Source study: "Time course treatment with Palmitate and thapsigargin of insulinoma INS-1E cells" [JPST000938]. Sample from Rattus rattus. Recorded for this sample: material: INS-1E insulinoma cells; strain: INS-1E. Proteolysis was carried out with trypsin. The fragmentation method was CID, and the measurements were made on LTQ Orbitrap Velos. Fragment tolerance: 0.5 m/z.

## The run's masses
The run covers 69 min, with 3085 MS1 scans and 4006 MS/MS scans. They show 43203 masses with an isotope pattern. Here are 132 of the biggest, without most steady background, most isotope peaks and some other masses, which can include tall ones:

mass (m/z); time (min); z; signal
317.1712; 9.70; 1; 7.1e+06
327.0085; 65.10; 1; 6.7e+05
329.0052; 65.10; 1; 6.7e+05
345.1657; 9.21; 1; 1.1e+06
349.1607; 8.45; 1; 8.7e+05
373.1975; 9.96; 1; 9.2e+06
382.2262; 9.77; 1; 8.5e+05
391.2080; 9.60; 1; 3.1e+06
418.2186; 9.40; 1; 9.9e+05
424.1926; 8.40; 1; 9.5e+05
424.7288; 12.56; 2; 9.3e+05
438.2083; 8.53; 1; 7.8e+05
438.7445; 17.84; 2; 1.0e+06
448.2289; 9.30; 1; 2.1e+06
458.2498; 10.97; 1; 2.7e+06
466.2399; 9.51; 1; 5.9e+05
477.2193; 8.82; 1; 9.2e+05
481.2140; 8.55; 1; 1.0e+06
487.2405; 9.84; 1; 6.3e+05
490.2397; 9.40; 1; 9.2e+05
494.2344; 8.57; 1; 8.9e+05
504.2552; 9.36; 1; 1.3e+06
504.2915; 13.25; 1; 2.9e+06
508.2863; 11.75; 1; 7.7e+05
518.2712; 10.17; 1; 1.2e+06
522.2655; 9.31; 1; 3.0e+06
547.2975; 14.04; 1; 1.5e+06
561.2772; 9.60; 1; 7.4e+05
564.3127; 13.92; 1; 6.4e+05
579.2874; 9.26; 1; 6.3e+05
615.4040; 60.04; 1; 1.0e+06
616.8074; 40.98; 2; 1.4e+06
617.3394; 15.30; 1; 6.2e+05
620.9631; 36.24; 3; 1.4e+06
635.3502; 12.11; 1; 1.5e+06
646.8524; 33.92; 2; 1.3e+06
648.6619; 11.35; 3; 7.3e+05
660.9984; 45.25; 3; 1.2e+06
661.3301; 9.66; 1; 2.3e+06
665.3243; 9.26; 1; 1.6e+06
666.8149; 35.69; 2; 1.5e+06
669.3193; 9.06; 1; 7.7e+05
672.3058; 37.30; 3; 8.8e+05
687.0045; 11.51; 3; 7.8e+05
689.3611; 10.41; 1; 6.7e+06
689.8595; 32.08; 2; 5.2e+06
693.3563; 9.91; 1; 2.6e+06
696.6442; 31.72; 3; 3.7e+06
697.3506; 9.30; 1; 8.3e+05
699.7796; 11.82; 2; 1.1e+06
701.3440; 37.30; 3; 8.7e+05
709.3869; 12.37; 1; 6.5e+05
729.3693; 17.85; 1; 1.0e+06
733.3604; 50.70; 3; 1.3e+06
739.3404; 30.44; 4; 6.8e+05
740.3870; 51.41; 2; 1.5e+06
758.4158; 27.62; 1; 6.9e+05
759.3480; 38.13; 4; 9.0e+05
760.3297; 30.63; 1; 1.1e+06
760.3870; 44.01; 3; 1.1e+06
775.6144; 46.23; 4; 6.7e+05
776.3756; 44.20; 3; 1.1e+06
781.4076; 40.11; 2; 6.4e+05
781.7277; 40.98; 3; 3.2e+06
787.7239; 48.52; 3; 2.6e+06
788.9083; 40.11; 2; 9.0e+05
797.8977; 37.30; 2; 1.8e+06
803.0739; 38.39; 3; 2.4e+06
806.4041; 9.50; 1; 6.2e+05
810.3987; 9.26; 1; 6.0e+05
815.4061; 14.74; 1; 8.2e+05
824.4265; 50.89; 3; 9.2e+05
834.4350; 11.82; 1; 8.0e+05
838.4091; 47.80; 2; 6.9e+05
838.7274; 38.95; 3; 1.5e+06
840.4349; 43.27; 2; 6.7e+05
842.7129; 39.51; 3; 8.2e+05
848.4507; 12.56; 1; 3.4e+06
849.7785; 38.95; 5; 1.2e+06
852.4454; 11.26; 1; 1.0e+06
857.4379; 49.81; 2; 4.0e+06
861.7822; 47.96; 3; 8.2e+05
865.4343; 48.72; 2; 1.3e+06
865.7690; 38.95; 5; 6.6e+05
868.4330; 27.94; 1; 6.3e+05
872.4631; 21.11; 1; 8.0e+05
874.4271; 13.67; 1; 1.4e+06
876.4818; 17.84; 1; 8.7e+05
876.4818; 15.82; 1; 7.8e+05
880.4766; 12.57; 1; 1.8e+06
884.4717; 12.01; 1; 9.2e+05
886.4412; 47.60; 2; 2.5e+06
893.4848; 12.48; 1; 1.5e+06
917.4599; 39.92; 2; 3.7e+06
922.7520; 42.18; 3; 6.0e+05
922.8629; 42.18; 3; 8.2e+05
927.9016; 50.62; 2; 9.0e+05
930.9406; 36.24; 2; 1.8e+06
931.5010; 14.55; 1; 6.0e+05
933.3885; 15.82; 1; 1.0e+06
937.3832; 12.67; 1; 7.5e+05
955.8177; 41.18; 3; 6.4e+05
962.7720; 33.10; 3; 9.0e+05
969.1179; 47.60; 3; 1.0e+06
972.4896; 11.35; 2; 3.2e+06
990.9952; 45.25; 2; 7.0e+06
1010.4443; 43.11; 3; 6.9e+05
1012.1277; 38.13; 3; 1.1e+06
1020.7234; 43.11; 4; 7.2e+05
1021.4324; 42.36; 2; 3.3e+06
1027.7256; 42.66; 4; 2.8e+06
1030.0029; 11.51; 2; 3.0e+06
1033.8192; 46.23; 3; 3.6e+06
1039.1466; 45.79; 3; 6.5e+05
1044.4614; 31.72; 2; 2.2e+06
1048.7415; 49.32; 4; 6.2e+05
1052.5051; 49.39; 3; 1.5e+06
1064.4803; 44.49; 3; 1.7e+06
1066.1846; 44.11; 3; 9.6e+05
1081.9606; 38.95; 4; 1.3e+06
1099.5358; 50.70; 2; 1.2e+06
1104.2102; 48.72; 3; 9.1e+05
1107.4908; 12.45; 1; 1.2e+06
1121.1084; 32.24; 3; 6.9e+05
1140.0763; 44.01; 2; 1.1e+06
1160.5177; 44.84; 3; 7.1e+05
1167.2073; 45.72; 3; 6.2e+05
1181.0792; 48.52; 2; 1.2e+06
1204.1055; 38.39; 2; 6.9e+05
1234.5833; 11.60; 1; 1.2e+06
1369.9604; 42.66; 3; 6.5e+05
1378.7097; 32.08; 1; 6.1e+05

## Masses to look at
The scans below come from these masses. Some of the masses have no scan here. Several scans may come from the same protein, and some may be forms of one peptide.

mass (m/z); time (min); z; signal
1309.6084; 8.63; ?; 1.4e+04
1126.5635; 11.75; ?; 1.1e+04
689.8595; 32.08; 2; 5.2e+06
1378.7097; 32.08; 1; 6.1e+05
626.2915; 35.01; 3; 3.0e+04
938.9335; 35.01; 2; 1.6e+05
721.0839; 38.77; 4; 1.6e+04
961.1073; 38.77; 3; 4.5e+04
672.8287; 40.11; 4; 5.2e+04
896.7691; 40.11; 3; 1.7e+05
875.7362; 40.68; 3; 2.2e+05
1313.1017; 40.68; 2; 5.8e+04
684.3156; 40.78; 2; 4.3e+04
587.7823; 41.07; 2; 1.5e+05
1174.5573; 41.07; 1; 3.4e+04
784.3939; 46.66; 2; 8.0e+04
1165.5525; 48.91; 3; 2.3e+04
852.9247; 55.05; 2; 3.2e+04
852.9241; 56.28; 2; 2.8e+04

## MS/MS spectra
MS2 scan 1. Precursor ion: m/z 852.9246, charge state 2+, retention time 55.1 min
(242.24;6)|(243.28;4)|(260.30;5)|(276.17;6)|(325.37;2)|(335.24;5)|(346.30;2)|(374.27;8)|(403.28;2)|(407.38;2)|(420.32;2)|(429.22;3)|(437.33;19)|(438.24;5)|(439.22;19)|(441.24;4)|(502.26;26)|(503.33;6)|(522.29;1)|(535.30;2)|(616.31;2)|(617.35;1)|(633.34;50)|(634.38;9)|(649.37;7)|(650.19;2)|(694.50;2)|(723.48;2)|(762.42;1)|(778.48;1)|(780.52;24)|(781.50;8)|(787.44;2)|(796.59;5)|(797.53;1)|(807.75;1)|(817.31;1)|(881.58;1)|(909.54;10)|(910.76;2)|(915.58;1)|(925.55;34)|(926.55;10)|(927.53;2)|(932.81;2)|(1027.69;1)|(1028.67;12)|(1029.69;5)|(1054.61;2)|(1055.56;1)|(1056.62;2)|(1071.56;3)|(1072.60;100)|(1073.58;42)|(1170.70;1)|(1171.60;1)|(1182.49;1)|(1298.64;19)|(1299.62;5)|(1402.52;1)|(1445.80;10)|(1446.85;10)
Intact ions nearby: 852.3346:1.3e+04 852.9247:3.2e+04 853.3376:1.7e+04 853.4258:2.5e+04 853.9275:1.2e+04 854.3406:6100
First choice: not identified

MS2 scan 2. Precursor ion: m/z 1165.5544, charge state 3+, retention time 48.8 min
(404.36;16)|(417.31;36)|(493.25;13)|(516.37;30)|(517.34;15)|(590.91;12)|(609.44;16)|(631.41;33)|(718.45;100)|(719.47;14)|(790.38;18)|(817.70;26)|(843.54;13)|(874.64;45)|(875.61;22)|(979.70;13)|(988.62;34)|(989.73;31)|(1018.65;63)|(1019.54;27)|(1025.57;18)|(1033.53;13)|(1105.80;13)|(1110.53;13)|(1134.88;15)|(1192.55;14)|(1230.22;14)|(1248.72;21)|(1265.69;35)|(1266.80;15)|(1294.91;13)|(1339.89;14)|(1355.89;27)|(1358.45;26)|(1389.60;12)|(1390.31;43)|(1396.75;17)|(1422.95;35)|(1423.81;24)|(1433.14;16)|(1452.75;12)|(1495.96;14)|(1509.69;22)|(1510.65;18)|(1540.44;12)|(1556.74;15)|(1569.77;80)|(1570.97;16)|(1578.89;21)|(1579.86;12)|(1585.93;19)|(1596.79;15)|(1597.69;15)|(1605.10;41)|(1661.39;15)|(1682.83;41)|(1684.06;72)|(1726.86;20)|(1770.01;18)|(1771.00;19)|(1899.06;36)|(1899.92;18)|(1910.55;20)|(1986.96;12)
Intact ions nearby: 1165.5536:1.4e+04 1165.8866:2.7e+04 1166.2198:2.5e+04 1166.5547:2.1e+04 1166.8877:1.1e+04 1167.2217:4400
First choice: [iTRAQ8plex]-VIGESDIM[Oxidation]QEFLSESDENYNGVSDVELR
Est. probability: 99%
Source protein: Sorting nexin 27 (Snx27, A0ABK0LD35, Rattus norvegicus)
Fragment assignments: 417.31 y(3) +ELR | 516.37 y(4) +V | 631.41 y(5) +D | 718.45 y(6) +S | 874.64 y(8) +GV | 988.62 y(9) +N | 1265.69 y(11) +NY | 1509.69 y(13) +DE | 1596.79 y(14) +S | 1396.75 y(24)^2 | 404.36 b(1) +[iTRAQ8plex]-V | 1018.65 b(7) | 1569.77 b(11) | 1682.83 b(12) +L | 1770.01 b(13) +S | 1899.06 b(14) +E | 1339.89 b(21)^2 | 1389.60 b(22)^2 +V | 1433.14 b(23)^2 +S | 1248.72 y(11)-17 | 1230.22 y(21)-18^2 | 719.47 y(6) M+1 | 875.61 y(8) M+1 | 1019.54 b(7) M+1 | 1266.80 y(11) M+1 | 1510.65 y(13) M+1 | 1570.97 b(11) M+1 | 1597.69 y(14) M+1 | 1771.00 b(13) M+1 | 1899.92 b(14) M+1

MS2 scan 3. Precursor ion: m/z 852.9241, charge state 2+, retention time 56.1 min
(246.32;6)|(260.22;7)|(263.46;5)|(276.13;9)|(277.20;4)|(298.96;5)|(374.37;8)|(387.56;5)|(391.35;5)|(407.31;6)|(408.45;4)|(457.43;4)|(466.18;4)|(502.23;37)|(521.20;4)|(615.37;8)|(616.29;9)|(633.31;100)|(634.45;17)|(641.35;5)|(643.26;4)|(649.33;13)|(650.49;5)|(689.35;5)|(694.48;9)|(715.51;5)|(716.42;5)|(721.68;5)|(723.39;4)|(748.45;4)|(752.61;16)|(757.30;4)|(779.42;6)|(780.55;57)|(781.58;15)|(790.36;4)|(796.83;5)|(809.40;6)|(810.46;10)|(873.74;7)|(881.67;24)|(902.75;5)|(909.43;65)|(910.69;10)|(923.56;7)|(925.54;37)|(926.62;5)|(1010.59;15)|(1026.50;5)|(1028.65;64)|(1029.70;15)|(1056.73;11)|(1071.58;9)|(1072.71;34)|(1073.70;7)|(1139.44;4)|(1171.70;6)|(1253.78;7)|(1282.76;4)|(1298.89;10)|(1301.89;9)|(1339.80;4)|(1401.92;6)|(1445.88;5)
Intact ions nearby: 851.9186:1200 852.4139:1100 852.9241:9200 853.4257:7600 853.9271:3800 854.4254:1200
First choice: no reliable match

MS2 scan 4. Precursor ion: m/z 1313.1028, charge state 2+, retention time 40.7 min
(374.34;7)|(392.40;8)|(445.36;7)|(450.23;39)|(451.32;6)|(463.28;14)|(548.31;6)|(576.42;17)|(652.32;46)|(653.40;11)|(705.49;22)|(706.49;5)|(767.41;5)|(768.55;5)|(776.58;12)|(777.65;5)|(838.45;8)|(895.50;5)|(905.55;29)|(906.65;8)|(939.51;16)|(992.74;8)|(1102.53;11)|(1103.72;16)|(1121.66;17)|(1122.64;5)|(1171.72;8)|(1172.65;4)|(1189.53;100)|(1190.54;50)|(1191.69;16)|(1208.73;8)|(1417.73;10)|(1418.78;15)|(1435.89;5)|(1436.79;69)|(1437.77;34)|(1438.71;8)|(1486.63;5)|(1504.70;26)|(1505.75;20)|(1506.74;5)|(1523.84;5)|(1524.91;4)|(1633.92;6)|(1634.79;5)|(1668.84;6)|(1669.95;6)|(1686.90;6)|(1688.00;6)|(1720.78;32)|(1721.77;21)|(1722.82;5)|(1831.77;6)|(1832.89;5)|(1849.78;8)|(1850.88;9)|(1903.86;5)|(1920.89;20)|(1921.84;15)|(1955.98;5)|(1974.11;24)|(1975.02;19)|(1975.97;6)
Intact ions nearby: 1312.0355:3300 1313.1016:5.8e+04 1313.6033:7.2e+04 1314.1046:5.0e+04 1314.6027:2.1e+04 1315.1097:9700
First choice: [iTRAQ8plex]-SALEAESESLDSYTADSDSTSR
Est. probability: 99%
Source protein: Synaptotagmin-like protein 4 (Sytl4, Q8VHQ7, Rattus norvegicus)
Fragment assignments: 450.23 y(4) | 652.32 y(6) +SD | 767.41 y(7) +D | 838.45 y(8) +A | 939.51 y(9) +T | 1102.53 y(10) +Y | 1189.53 y(11) +S | 1417.73 y(13) +LD | 1504.70 y(14) +S | 1720.78 y(16) +SE | 1849.78 y(17) +E | 1920.89 y(18) +A | 392.40 b(1) +[iTRAQ8plex]-S | 463.28 b(2) +A | 576.42 b(3) +L | 705.49 b(4) +E | 776.58 b(5) +A | 905.55 b(6) +E | 992.74 b(7) +S | 1121.66 b(8) +E | 1208.73 b(9) +S | 1436.79 b(11) +LD | 1523.84 b(12) +S | 1686.90 b(13) +Y | 1974.11 b(16) +TAD | 1486.63 y(14)-18 | 1831.77 y(17)-18 | 1903.86 y(18)-17 | 445.36 b(2)-18 | 1103.72 b(8)-18 | 1418.78 b(11)-18 | 1668.84 b(13)-18 | 1955.98 b(16)-18 | 451.32 y(4) M+1 | 653.40 y(6) M+1 | 706.49 b(4) M+1 | 777.65 b(5) M+1 | 906.65 b(6) M+1 | 1122.64 b(8) M+1 | 1190.54 y(11) M+1 | 1437.77 b(11) M+1 | 1524.91 b(12) M+1 | 1669.95 b(13)-18 M+1 | 1688.00 b(13) M+1 | 1721.77 y(16) M+1 | 1850.88 y(17) M+1 | 1921.84 y(18) M+1 | 1975.02 b(16) M+1

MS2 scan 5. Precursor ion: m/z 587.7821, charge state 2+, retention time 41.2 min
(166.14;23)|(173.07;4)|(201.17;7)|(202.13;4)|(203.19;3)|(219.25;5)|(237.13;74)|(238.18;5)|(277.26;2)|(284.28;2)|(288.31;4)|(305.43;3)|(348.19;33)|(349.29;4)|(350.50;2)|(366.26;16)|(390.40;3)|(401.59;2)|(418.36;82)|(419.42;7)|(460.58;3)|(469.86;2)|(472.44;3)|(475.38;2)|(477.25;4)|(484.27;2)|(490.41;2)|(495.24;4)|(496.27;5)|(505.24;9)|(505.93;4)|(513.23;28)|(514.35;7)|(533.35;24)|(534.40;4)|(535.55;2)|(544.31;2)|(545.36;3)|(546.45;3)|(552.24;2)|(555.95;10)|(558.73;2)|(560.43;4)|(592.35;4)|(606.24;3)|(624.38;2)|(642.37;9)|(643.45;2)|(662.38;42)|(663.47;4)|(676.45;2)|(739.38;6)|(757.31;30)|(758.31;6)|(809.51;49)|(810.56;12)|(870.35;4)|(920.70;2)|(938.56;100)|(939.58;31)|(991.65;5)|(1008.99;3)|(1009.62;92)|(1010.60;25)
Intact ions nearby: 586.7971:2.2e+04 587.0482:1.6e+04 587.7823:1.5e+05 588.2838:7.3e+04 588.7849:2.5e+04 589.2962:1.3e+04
First choice: [iTRAQ8plex]-IDEFEAM[Oxidation]
Est. probability: 99%
Source protein: Ezrin (Ezr, P31977, Rattus norvegicus)
Fragment assignments: 166.14 y(1) +M[Oxidation] | 237.13 y(2) +A | 366.26 y(3) +E | 513.23 y(4) +F | 642.37 y(5) +E | 757.31 y(6) +D | 418.36 b(1) +[iTRAQ8plex]-I | 533.35 b(2) +D | 662.38 b(3) +E | 809.51 b(4) +F | 938.56 b(5) +E | 1009.62 b(6) +A | 348.19 y(3)-18 | 495.24 y(4)-18 | 624.38 y(5)-18 | 739.38 y(6)-18 | 991.65 b(6)-18 | 390.40 a(1) | 419.42 b(1) M+1 | 514.35 y(4) M+1 | 534.40 b(2) M+1 | 643.45 y(5) M+1 | 663.47 b(3) M+1 | 758.31 y(6) M+1 | 810.56 b(4) M+1 | 939.58 b(5) M+1 | 1010.60 b(6) M+1

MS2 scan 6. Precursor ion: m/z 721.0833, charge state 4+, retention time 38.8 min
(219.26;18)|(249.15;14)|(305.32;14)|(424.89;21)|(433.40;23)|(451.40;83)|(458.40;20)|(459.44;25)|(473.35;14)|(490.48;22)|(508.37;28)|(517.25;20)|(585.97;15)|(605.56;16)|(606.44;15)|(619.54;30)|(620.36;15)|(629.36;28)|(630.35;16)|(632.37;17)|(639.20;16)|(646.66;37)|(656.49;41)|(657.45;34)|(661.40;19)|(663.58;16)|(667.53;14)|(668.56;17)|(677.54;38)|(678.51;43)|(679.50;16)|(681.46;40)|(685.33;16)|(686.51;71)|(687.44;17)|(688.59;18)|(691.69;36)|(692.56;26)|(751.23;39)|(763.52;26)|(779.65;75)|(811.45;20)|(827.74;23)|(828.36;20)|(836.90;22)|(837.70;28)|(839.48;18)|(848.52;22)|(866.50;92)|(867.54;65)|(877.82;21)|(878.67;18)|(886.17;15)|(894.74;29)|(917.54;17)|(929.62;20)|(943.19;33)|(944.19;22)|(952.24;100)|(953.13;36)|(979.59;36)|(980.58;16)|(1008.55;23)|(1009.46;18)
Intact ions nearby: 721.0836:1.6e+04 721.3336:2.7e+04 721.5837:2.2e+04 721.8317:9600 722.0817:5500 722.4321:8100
First choice: [iTRAQ8plex]-PDDSFLDDDGEDGNGVTM[Oxidation]TEK[iTRAQ8plex]
Est. probability: 99%
Source protein: Secretogranin-1 (Chgb, O35314, Rattus norvegicus)
Fragment assignments: 451.40 y(1) +K[iTRAQ8plex] | 681.46 y(3) +TE | 929.62 y(5) +TM[Oxidation] | 686.51 y(10)^2 | 751.23 y(11)^2 +E | 779.65 y(12)^2 +G | 836.90 y(13)^2 +D | 894.74 y(14)^2 +D | 952.24 y(15)^2 +D | 1008.55 y(16)^2 +L | 517.25 b(2) +[iTRAQ8plex]-PD | 632.37 b(3) +D | 866.50 b(5) +SF | 979.59 b(6) +L | 691.69 b(10)^2 | 433.40 y(1)-18 | 811.45 y(4)-17 | 848.52 b(5)-18 | 867.54 b(5) M+1 | 980.58 b(6) M+1

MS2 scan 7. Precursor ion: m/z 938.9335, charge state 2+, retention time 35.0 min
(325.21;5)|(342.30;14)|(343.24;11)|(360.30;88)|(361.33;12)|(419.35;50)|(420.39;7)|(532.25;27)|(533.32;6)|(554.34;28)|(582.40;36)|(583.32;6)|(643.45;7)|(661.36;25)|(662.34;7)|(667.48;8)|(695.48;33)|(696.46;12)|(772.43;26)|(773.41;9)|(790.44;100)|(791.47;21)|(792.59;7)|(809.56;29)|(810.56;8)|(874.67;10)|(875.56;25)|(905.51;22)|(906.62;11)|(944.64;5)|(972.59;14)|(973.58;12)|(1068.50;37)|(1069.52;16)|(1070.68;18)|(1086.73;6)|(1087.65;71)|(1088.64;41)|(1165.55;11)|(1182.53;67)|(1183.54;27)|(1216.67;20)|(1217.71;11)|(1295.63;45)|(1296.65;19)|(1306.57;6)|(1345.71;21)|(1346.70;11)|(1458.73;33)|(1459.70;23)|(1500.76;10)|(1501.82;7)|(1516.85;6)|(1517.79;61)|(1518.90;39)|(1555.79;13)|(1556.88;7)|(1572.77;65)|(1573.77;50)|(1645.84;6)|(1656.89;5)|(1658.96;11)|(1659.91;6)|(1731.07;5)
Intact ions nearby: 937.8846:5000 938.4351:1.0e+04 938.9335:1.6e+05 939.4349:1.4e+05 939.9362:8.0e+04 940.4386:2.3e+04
First choice: [iTRAQ8plex]-NYLNYDEEGDQGR
Est. probability: 99%
Source protein: Secretogranin-1 (Chgb, O35314, Rattus norvegicus)
Fragment assignments: 360.30 y(3) +QGR | 532.25 y(5) +GD | 661.36 y(6) +E | 790.44 y(7) +E | 905.51 y(8) +D | 1068.50 y(9) +Y | 1182.53 y(10) +N | 1295.63 y(11) +L | 1458.73 y(12) +Y | 419.35 b(1) +[iTRAQ8plex]-N | 582.40 b(2) +Y | 695.48 b(3) +L | 809.56 b(4) +N | 972.59 b(5) +Y | 1087.65 b(6) +D | 1216.67 b(7) +E | 1345.71 b(8) +E | 1517.79 b(10) +GD | 1645.84 b(11) +Q | 342.30 y(3)-18 | 643.45 y(6)-18 | 772.43 y(7)-18 | 1165.55 y(10)-17 | 1070.68 b(6)-17 | 1500.76 b(10)-17 | 554.34 a(2) | 667.48 a(3) | 944.64 a(5) | 361.33 y(3) M+1 | 420.39 b(1) M+1 | 533.32 y(5) M+1 | 583.32 b(2) M+1 | 662.34 y(6) M+1 | 696.46 b(3) M+1 | 810.56 b(4) M+1 | 906.62 y(8) M+1 | 1069.52 y(9) M+1 | 1088.64 b(6) M+1 | 1183.54 y(10) M+1 | 1217.71 b(7) M+1 | 1296.65 y(11) M+1 | 1346.70 b(8) M+1 | 1459.70 y(12) M+1 | 1501.82 b(10)-17 M+1 | 1518.90 b(10) M+1

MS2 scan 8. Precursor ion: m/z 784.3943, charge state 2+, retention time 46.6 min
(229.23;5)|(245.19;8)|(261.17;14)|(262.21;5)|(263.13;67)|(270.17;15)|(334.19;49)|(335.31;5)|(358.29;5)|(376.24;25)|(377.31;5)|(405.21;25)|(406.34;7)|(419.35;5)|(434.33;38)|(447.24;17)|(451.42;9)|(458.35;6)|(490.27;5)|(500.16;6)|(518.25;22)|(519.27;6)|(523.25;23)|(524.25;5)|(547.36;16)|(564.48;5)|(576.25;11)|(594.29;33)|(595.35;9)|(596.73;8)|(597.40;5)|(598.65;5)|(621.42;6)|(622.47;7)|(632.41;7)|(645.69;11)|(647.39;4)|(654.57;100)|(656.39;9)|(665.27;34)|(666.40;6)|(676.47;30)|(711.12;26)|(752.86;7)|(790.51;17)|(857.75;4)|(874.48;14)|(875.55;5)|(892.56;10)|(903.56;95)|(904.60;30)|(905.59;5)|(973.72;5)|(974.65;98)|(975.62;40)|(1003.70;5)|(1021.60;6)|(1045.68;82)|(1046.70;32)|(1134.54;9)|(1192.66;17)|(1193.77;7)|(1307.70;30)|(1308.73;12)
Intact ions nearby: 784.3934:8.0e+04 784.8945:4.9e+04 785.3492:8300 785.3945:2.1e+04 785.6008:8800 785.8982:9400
First choice: [iTRAQ8plex]-ELENLAAM[Oxidation]DLE
Est. probability: 99%
Source protein: Secretogranin-1 (Chgb, O35314, Rattus norvegicus)
Fragment assignments: 261.17 y(2) +LE | 376.24 y(3) +D | 523.25 y(4) +M[Oxidation] | 594.29 y(5) +A | 665.27 y(6) +A | 892.56 y(8) +NL | 1021.60 y(9) +E | 1134.54 y(10) +L | 434.33 b(1) +[iTRAQ8plex]-E | 547.36 b(2) +L | 676.47 b(3) +E | 790.51 b(4) +N | 903.56 b(5) +L | 974.65 b(6) +A | 1045.68 b(7) +A | 1192.66 b(8) +M[Oxidation] | 1307.70 b(9) +D | 358.29 y(3)-18 | 576.25 y(5)-18 | 647.39 y(6)-18 | 874.48 y(8)-18 | 377.31 y(3) M+1 | 524.25 y(4) M+1 | 595.35 y(5) M+1 | 666.40 y(6) M+1 | 904.60 b(5) M+1 | 975.62 b(6) M+1 | 1046.70 b(7) M+1 | 1193.77 b(8) M+1 | 1308.73 b(9) M+1

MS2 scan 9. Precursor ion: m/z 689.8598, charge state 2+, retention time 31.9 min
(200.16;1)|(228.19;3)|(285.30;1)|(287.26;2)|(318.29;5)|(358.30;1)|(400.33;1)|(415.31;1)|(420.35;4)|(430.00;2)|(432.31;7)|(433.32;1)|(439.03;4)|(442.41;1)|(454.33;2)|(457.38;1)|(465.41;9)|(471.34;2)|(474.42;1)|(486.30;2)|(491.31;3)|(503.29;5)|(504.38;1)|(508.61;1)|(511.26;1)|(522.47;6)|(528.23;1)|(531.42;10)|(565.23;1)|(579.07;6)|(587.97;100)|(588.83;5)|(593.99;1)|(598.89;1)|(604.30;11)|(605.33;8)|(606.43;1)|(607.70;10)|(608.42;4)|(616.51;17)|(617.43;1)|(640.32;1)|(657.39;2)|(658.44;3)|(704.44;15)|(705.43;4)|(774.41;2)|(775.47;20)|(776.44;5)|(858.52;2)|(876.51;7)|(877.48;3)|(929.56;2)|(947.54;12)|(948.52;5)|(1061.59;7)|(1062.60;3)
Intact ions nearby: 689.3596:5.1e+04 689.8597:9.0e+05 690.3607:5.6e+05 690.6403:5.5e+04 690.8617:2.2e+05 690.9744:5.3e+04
First choice: [iTRAQ8plex]-DANVATANLGE
Est. probability: 99%
Source protein: Secretogranin-1 (Chgb, O35314, Rattus norvegicus)
Fragment assignments: 318.29 y(3) +LGE | 432.31 y(4) +N | 503.29 y(5) +A | 604.30 y(6) +T | 420.35 b(1) +[iTRAQ8plex]-D | 491.31 b(2) +A | 605.33 b(3) +N | 704.44 b(4) +V | 775.47 b(5) +A | 876.51 b(6) +T | 947.54 b(7) +A | 1061.59 b(8) +N | 658.44 y(7)-17 | 433.32 y(4) M+1 | 504.38 y(5) M+1 | 606.43 b(3) M+1 | 705.43 b(4) M+1 | 776.44 b(5) M+1 | 877.48 b(6) M+1 | 948.52 b(7) M+1 | 1062.60 b(8) M+1

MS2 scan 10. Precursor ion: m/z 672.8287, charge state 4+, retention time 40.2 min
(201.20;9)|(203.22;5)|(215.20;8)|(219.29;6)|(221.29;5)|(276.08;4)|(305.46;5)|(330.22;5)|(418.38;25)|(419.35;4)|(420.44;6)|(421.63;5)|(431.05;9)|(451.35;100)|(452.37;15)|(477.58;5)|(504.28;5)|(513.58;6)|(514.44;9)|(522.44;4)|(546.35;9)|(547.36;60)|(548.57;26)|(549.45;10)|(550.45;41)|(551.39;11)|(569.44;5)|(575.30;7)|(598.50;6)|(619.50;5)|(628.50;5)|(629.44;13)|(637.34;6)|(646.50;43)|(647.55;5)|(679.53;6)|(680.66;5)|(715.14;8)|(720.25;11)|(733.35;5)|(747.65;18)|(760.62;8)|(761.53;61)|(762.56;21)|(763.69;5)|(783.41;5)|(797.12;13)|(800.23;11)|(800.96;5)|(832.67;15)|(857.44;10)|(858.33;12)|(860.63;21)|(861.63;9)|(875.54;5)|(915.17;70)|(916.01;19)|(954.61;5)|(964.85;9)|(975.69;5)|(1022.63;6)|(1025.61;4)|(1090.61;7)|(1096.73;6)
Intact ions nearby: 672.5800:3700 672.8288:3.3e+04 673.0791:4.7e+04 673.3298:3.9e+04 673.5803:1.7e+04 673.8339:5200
First choice: [iTRAQ8plex]-LEVDVDDC[Carbamidomethyl]QDVAADC[Carbamidomethyl]EVK[iTRAQ8plex]
Est. probability: 99%
Source protein: Thioredoxin (Txn, P11232, Rattus norvegicus)
Fragment assignments: 451.35 y(1) +K[iTRAQ8plex] | 550.45 y(2) +V | 679.53 y(3) +E | 420.44 y(4)^2 +C[Carbamidomethyl] | 954.61 y(5) +D | 1025.61 y(6) +A | 1096.73 y(7) +A | 598.50 y(8)^2 +V | 720.25 y(10)^2 +QD | 800.23 y(11)^2 +C[Carbamidomethyl] | 857.44 y(12)^2 +D | 915.17 y(13)^2 +D | 964.85 y(14)^2 +V | 418.38 b(1) +[iTRAQ8plex]-L | 547.36 b(2) +E | 646.50 b(3) +V | 761.53 b(4) +D | 860.63 b(5) +V | 431.05 b(5)^2 | 975.69 b(6) +D | 1090.61 b(7) +D | 747.65 b(10)^2 +C[Carbamidomethyl]QD | 797.12 b(11)^2 +V | 832.67 b(12)^2 +A | 628.50 b(3)-18 | 629.44 b(3)-17 | 419.35 b(1) M+1 | 452.37 y(1) M+1 | 551.39 y(2) M+1 | 647.55 b(3) M+1 | 762.56 b(4) M+1 | 861.63 b(5) M+1

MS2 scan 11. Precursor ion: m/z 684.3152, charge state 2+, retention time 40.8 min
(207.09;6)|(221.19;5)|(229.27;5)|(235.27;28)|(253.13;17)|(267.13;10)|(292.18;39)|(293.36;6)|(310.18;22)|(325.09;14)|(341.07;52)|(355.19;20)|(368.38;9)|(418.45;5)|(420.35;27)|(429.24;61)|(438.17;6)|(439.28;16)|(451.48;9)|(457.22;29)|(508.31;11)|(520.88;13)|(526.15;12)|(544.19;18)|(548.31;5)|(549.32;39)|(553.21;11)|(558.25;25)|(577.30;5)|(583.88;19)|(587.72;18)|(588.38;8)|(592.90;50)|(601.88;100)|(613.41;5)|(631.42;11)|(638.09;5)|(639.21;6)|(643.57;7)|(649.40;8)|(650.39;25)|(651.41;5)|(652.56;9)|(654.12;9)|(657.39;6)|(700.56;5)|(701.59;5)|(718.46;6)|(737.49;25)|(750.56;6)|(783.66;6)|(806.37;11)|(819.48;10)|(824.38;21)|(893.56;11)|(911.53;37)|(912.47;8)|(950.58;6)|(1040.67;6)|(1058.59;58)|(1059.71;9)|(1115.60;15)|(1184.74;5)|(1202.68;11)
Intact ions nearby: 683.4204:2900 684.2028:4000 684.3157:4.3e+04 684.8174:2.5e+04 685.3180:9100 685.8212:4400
First choice: [iTRAQ8plex]-DETSSSFGSF
Est. probability: 99%
Source protein: Leucine-rich PPR motif-containing protein, mitochondrial (Lrpprc, Q5SGE0, Rattus norvegicus)
Fragment assignments: 253.13 y(2) +SF | 310.18 y(3) +G | 457.22 y(4) +F | 544.19 y(5) +S | 631.42 y(6) +S | 718.46 y(7) +S | 819.48 y(8) +T | 420.35 b(1) +[iTRAQ8plex]-D | 549.32 b(2) +E | 650.39 b(3) +T | 737.49 b(4) +S | 824.38 b(5) +S | 911.53 b(6) +S | 1058.59 b(7) +F | 1115.60 b(8) +G | 1202.68 b(9) +S | 292.18 y(3)-18 | 439.28 y(4)-18 | 613.41 y(6)-18 | 806.37 b(5)-18 | 893.56 b(6)-18 | 1040.67 b(7)-18 | 651.41 b(3) M+1 | 912.47 b(6) M+1 | 1059.71 b(7) M+1

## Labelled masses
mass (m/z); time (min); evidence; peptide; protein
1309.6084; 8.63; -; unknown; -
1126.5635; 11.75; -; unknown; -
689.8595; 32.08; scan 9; [iTRAQ8plex]-DANVATANLGE; Chgb
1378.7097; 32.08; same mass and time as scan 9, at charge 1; [iTRAQ8plex]-DANVATANLGE; Chgb
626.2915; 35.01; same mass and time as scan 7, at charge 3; [iTRAQ8plex]-NYLNYDEEGDQGR; Chgb
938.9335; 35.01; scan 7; [iTRAQ8plex]-NYLNYDEEGDQGR; Chgb
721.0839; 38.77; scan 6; [iTRAQ8plex]-PDDSFLDDDGEDGNGVTM[Oxidation]TEK[iTRAQ8plex]; Chgb
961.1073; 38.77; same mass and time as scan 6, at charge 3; [iTRAQ8plex]-PDDSFLDDDGEDGNGVTM[Oxidation]TEK[iTRAQ8plex]; Chgb
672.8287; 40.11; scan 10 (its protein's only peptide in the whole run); [iTRAQ8plex]-LEVDVDDC[Carbamidomethyl]QDVAADC[Carbamidomethyl]EVK[iTRAQ8plex]; Txn (rests on one peptide)
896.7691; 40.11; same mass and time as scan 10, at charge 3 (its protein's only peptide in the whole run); [iTRAQ8plex]-LEVDVDDC[Carbamidomethyl]QDVAADC[Carbamidomethyl]EVK[iTRAQ8plex]; Txn (rests on one peptide)
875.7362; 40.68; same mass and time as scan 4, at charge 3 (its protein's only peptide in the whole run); [iTRAQ8plex]-SALEAESESLDSYTADSDSTSR; Sytl4 (rests on one peptide)
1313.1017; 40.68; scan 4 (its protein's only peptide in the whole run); [iTRAQ8plex]-SALEAESESLDSYTADSDSTSR; Sytl4 (rests on one peptide)
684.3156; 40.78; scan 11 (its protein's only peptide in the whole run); [iTRAQ8plex]-DETSSSFGSF; Lrpprc (rests on one peptide)
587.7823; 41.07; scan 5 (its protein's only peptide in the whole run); [iTRAQ8plex]-IDEFEAM[Oxidation]; Ezr (rests on one peptide)
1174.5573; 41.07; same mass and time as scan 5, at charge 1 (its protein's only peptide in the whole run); [iTRAQ8plex]-IDEFEAM[Oxidation]; Ezr (rests on one peptide)
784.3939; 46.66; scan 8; [iTRAQ8plex]-ELENLAAM[Oxidation]DLE; Chgb
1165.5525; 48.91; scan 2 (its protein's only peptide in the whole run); [iTRAQ8plex]-VIGESDIM[Oxidation]QEFLSESDENYNGVSDVELR; Snx27 (rests on one peptide)
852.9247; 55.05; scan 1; unknown; -
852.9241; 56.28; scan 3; unknown; -

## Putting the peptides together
- Scans 6, 7, 8 and 9: 4 peptides of Secretogranin-1 (Chgb, O35314, Rattus norvegicus). These scans cover residues 311-321, 465-477, 537-557 and 653-663 of its 675 residues.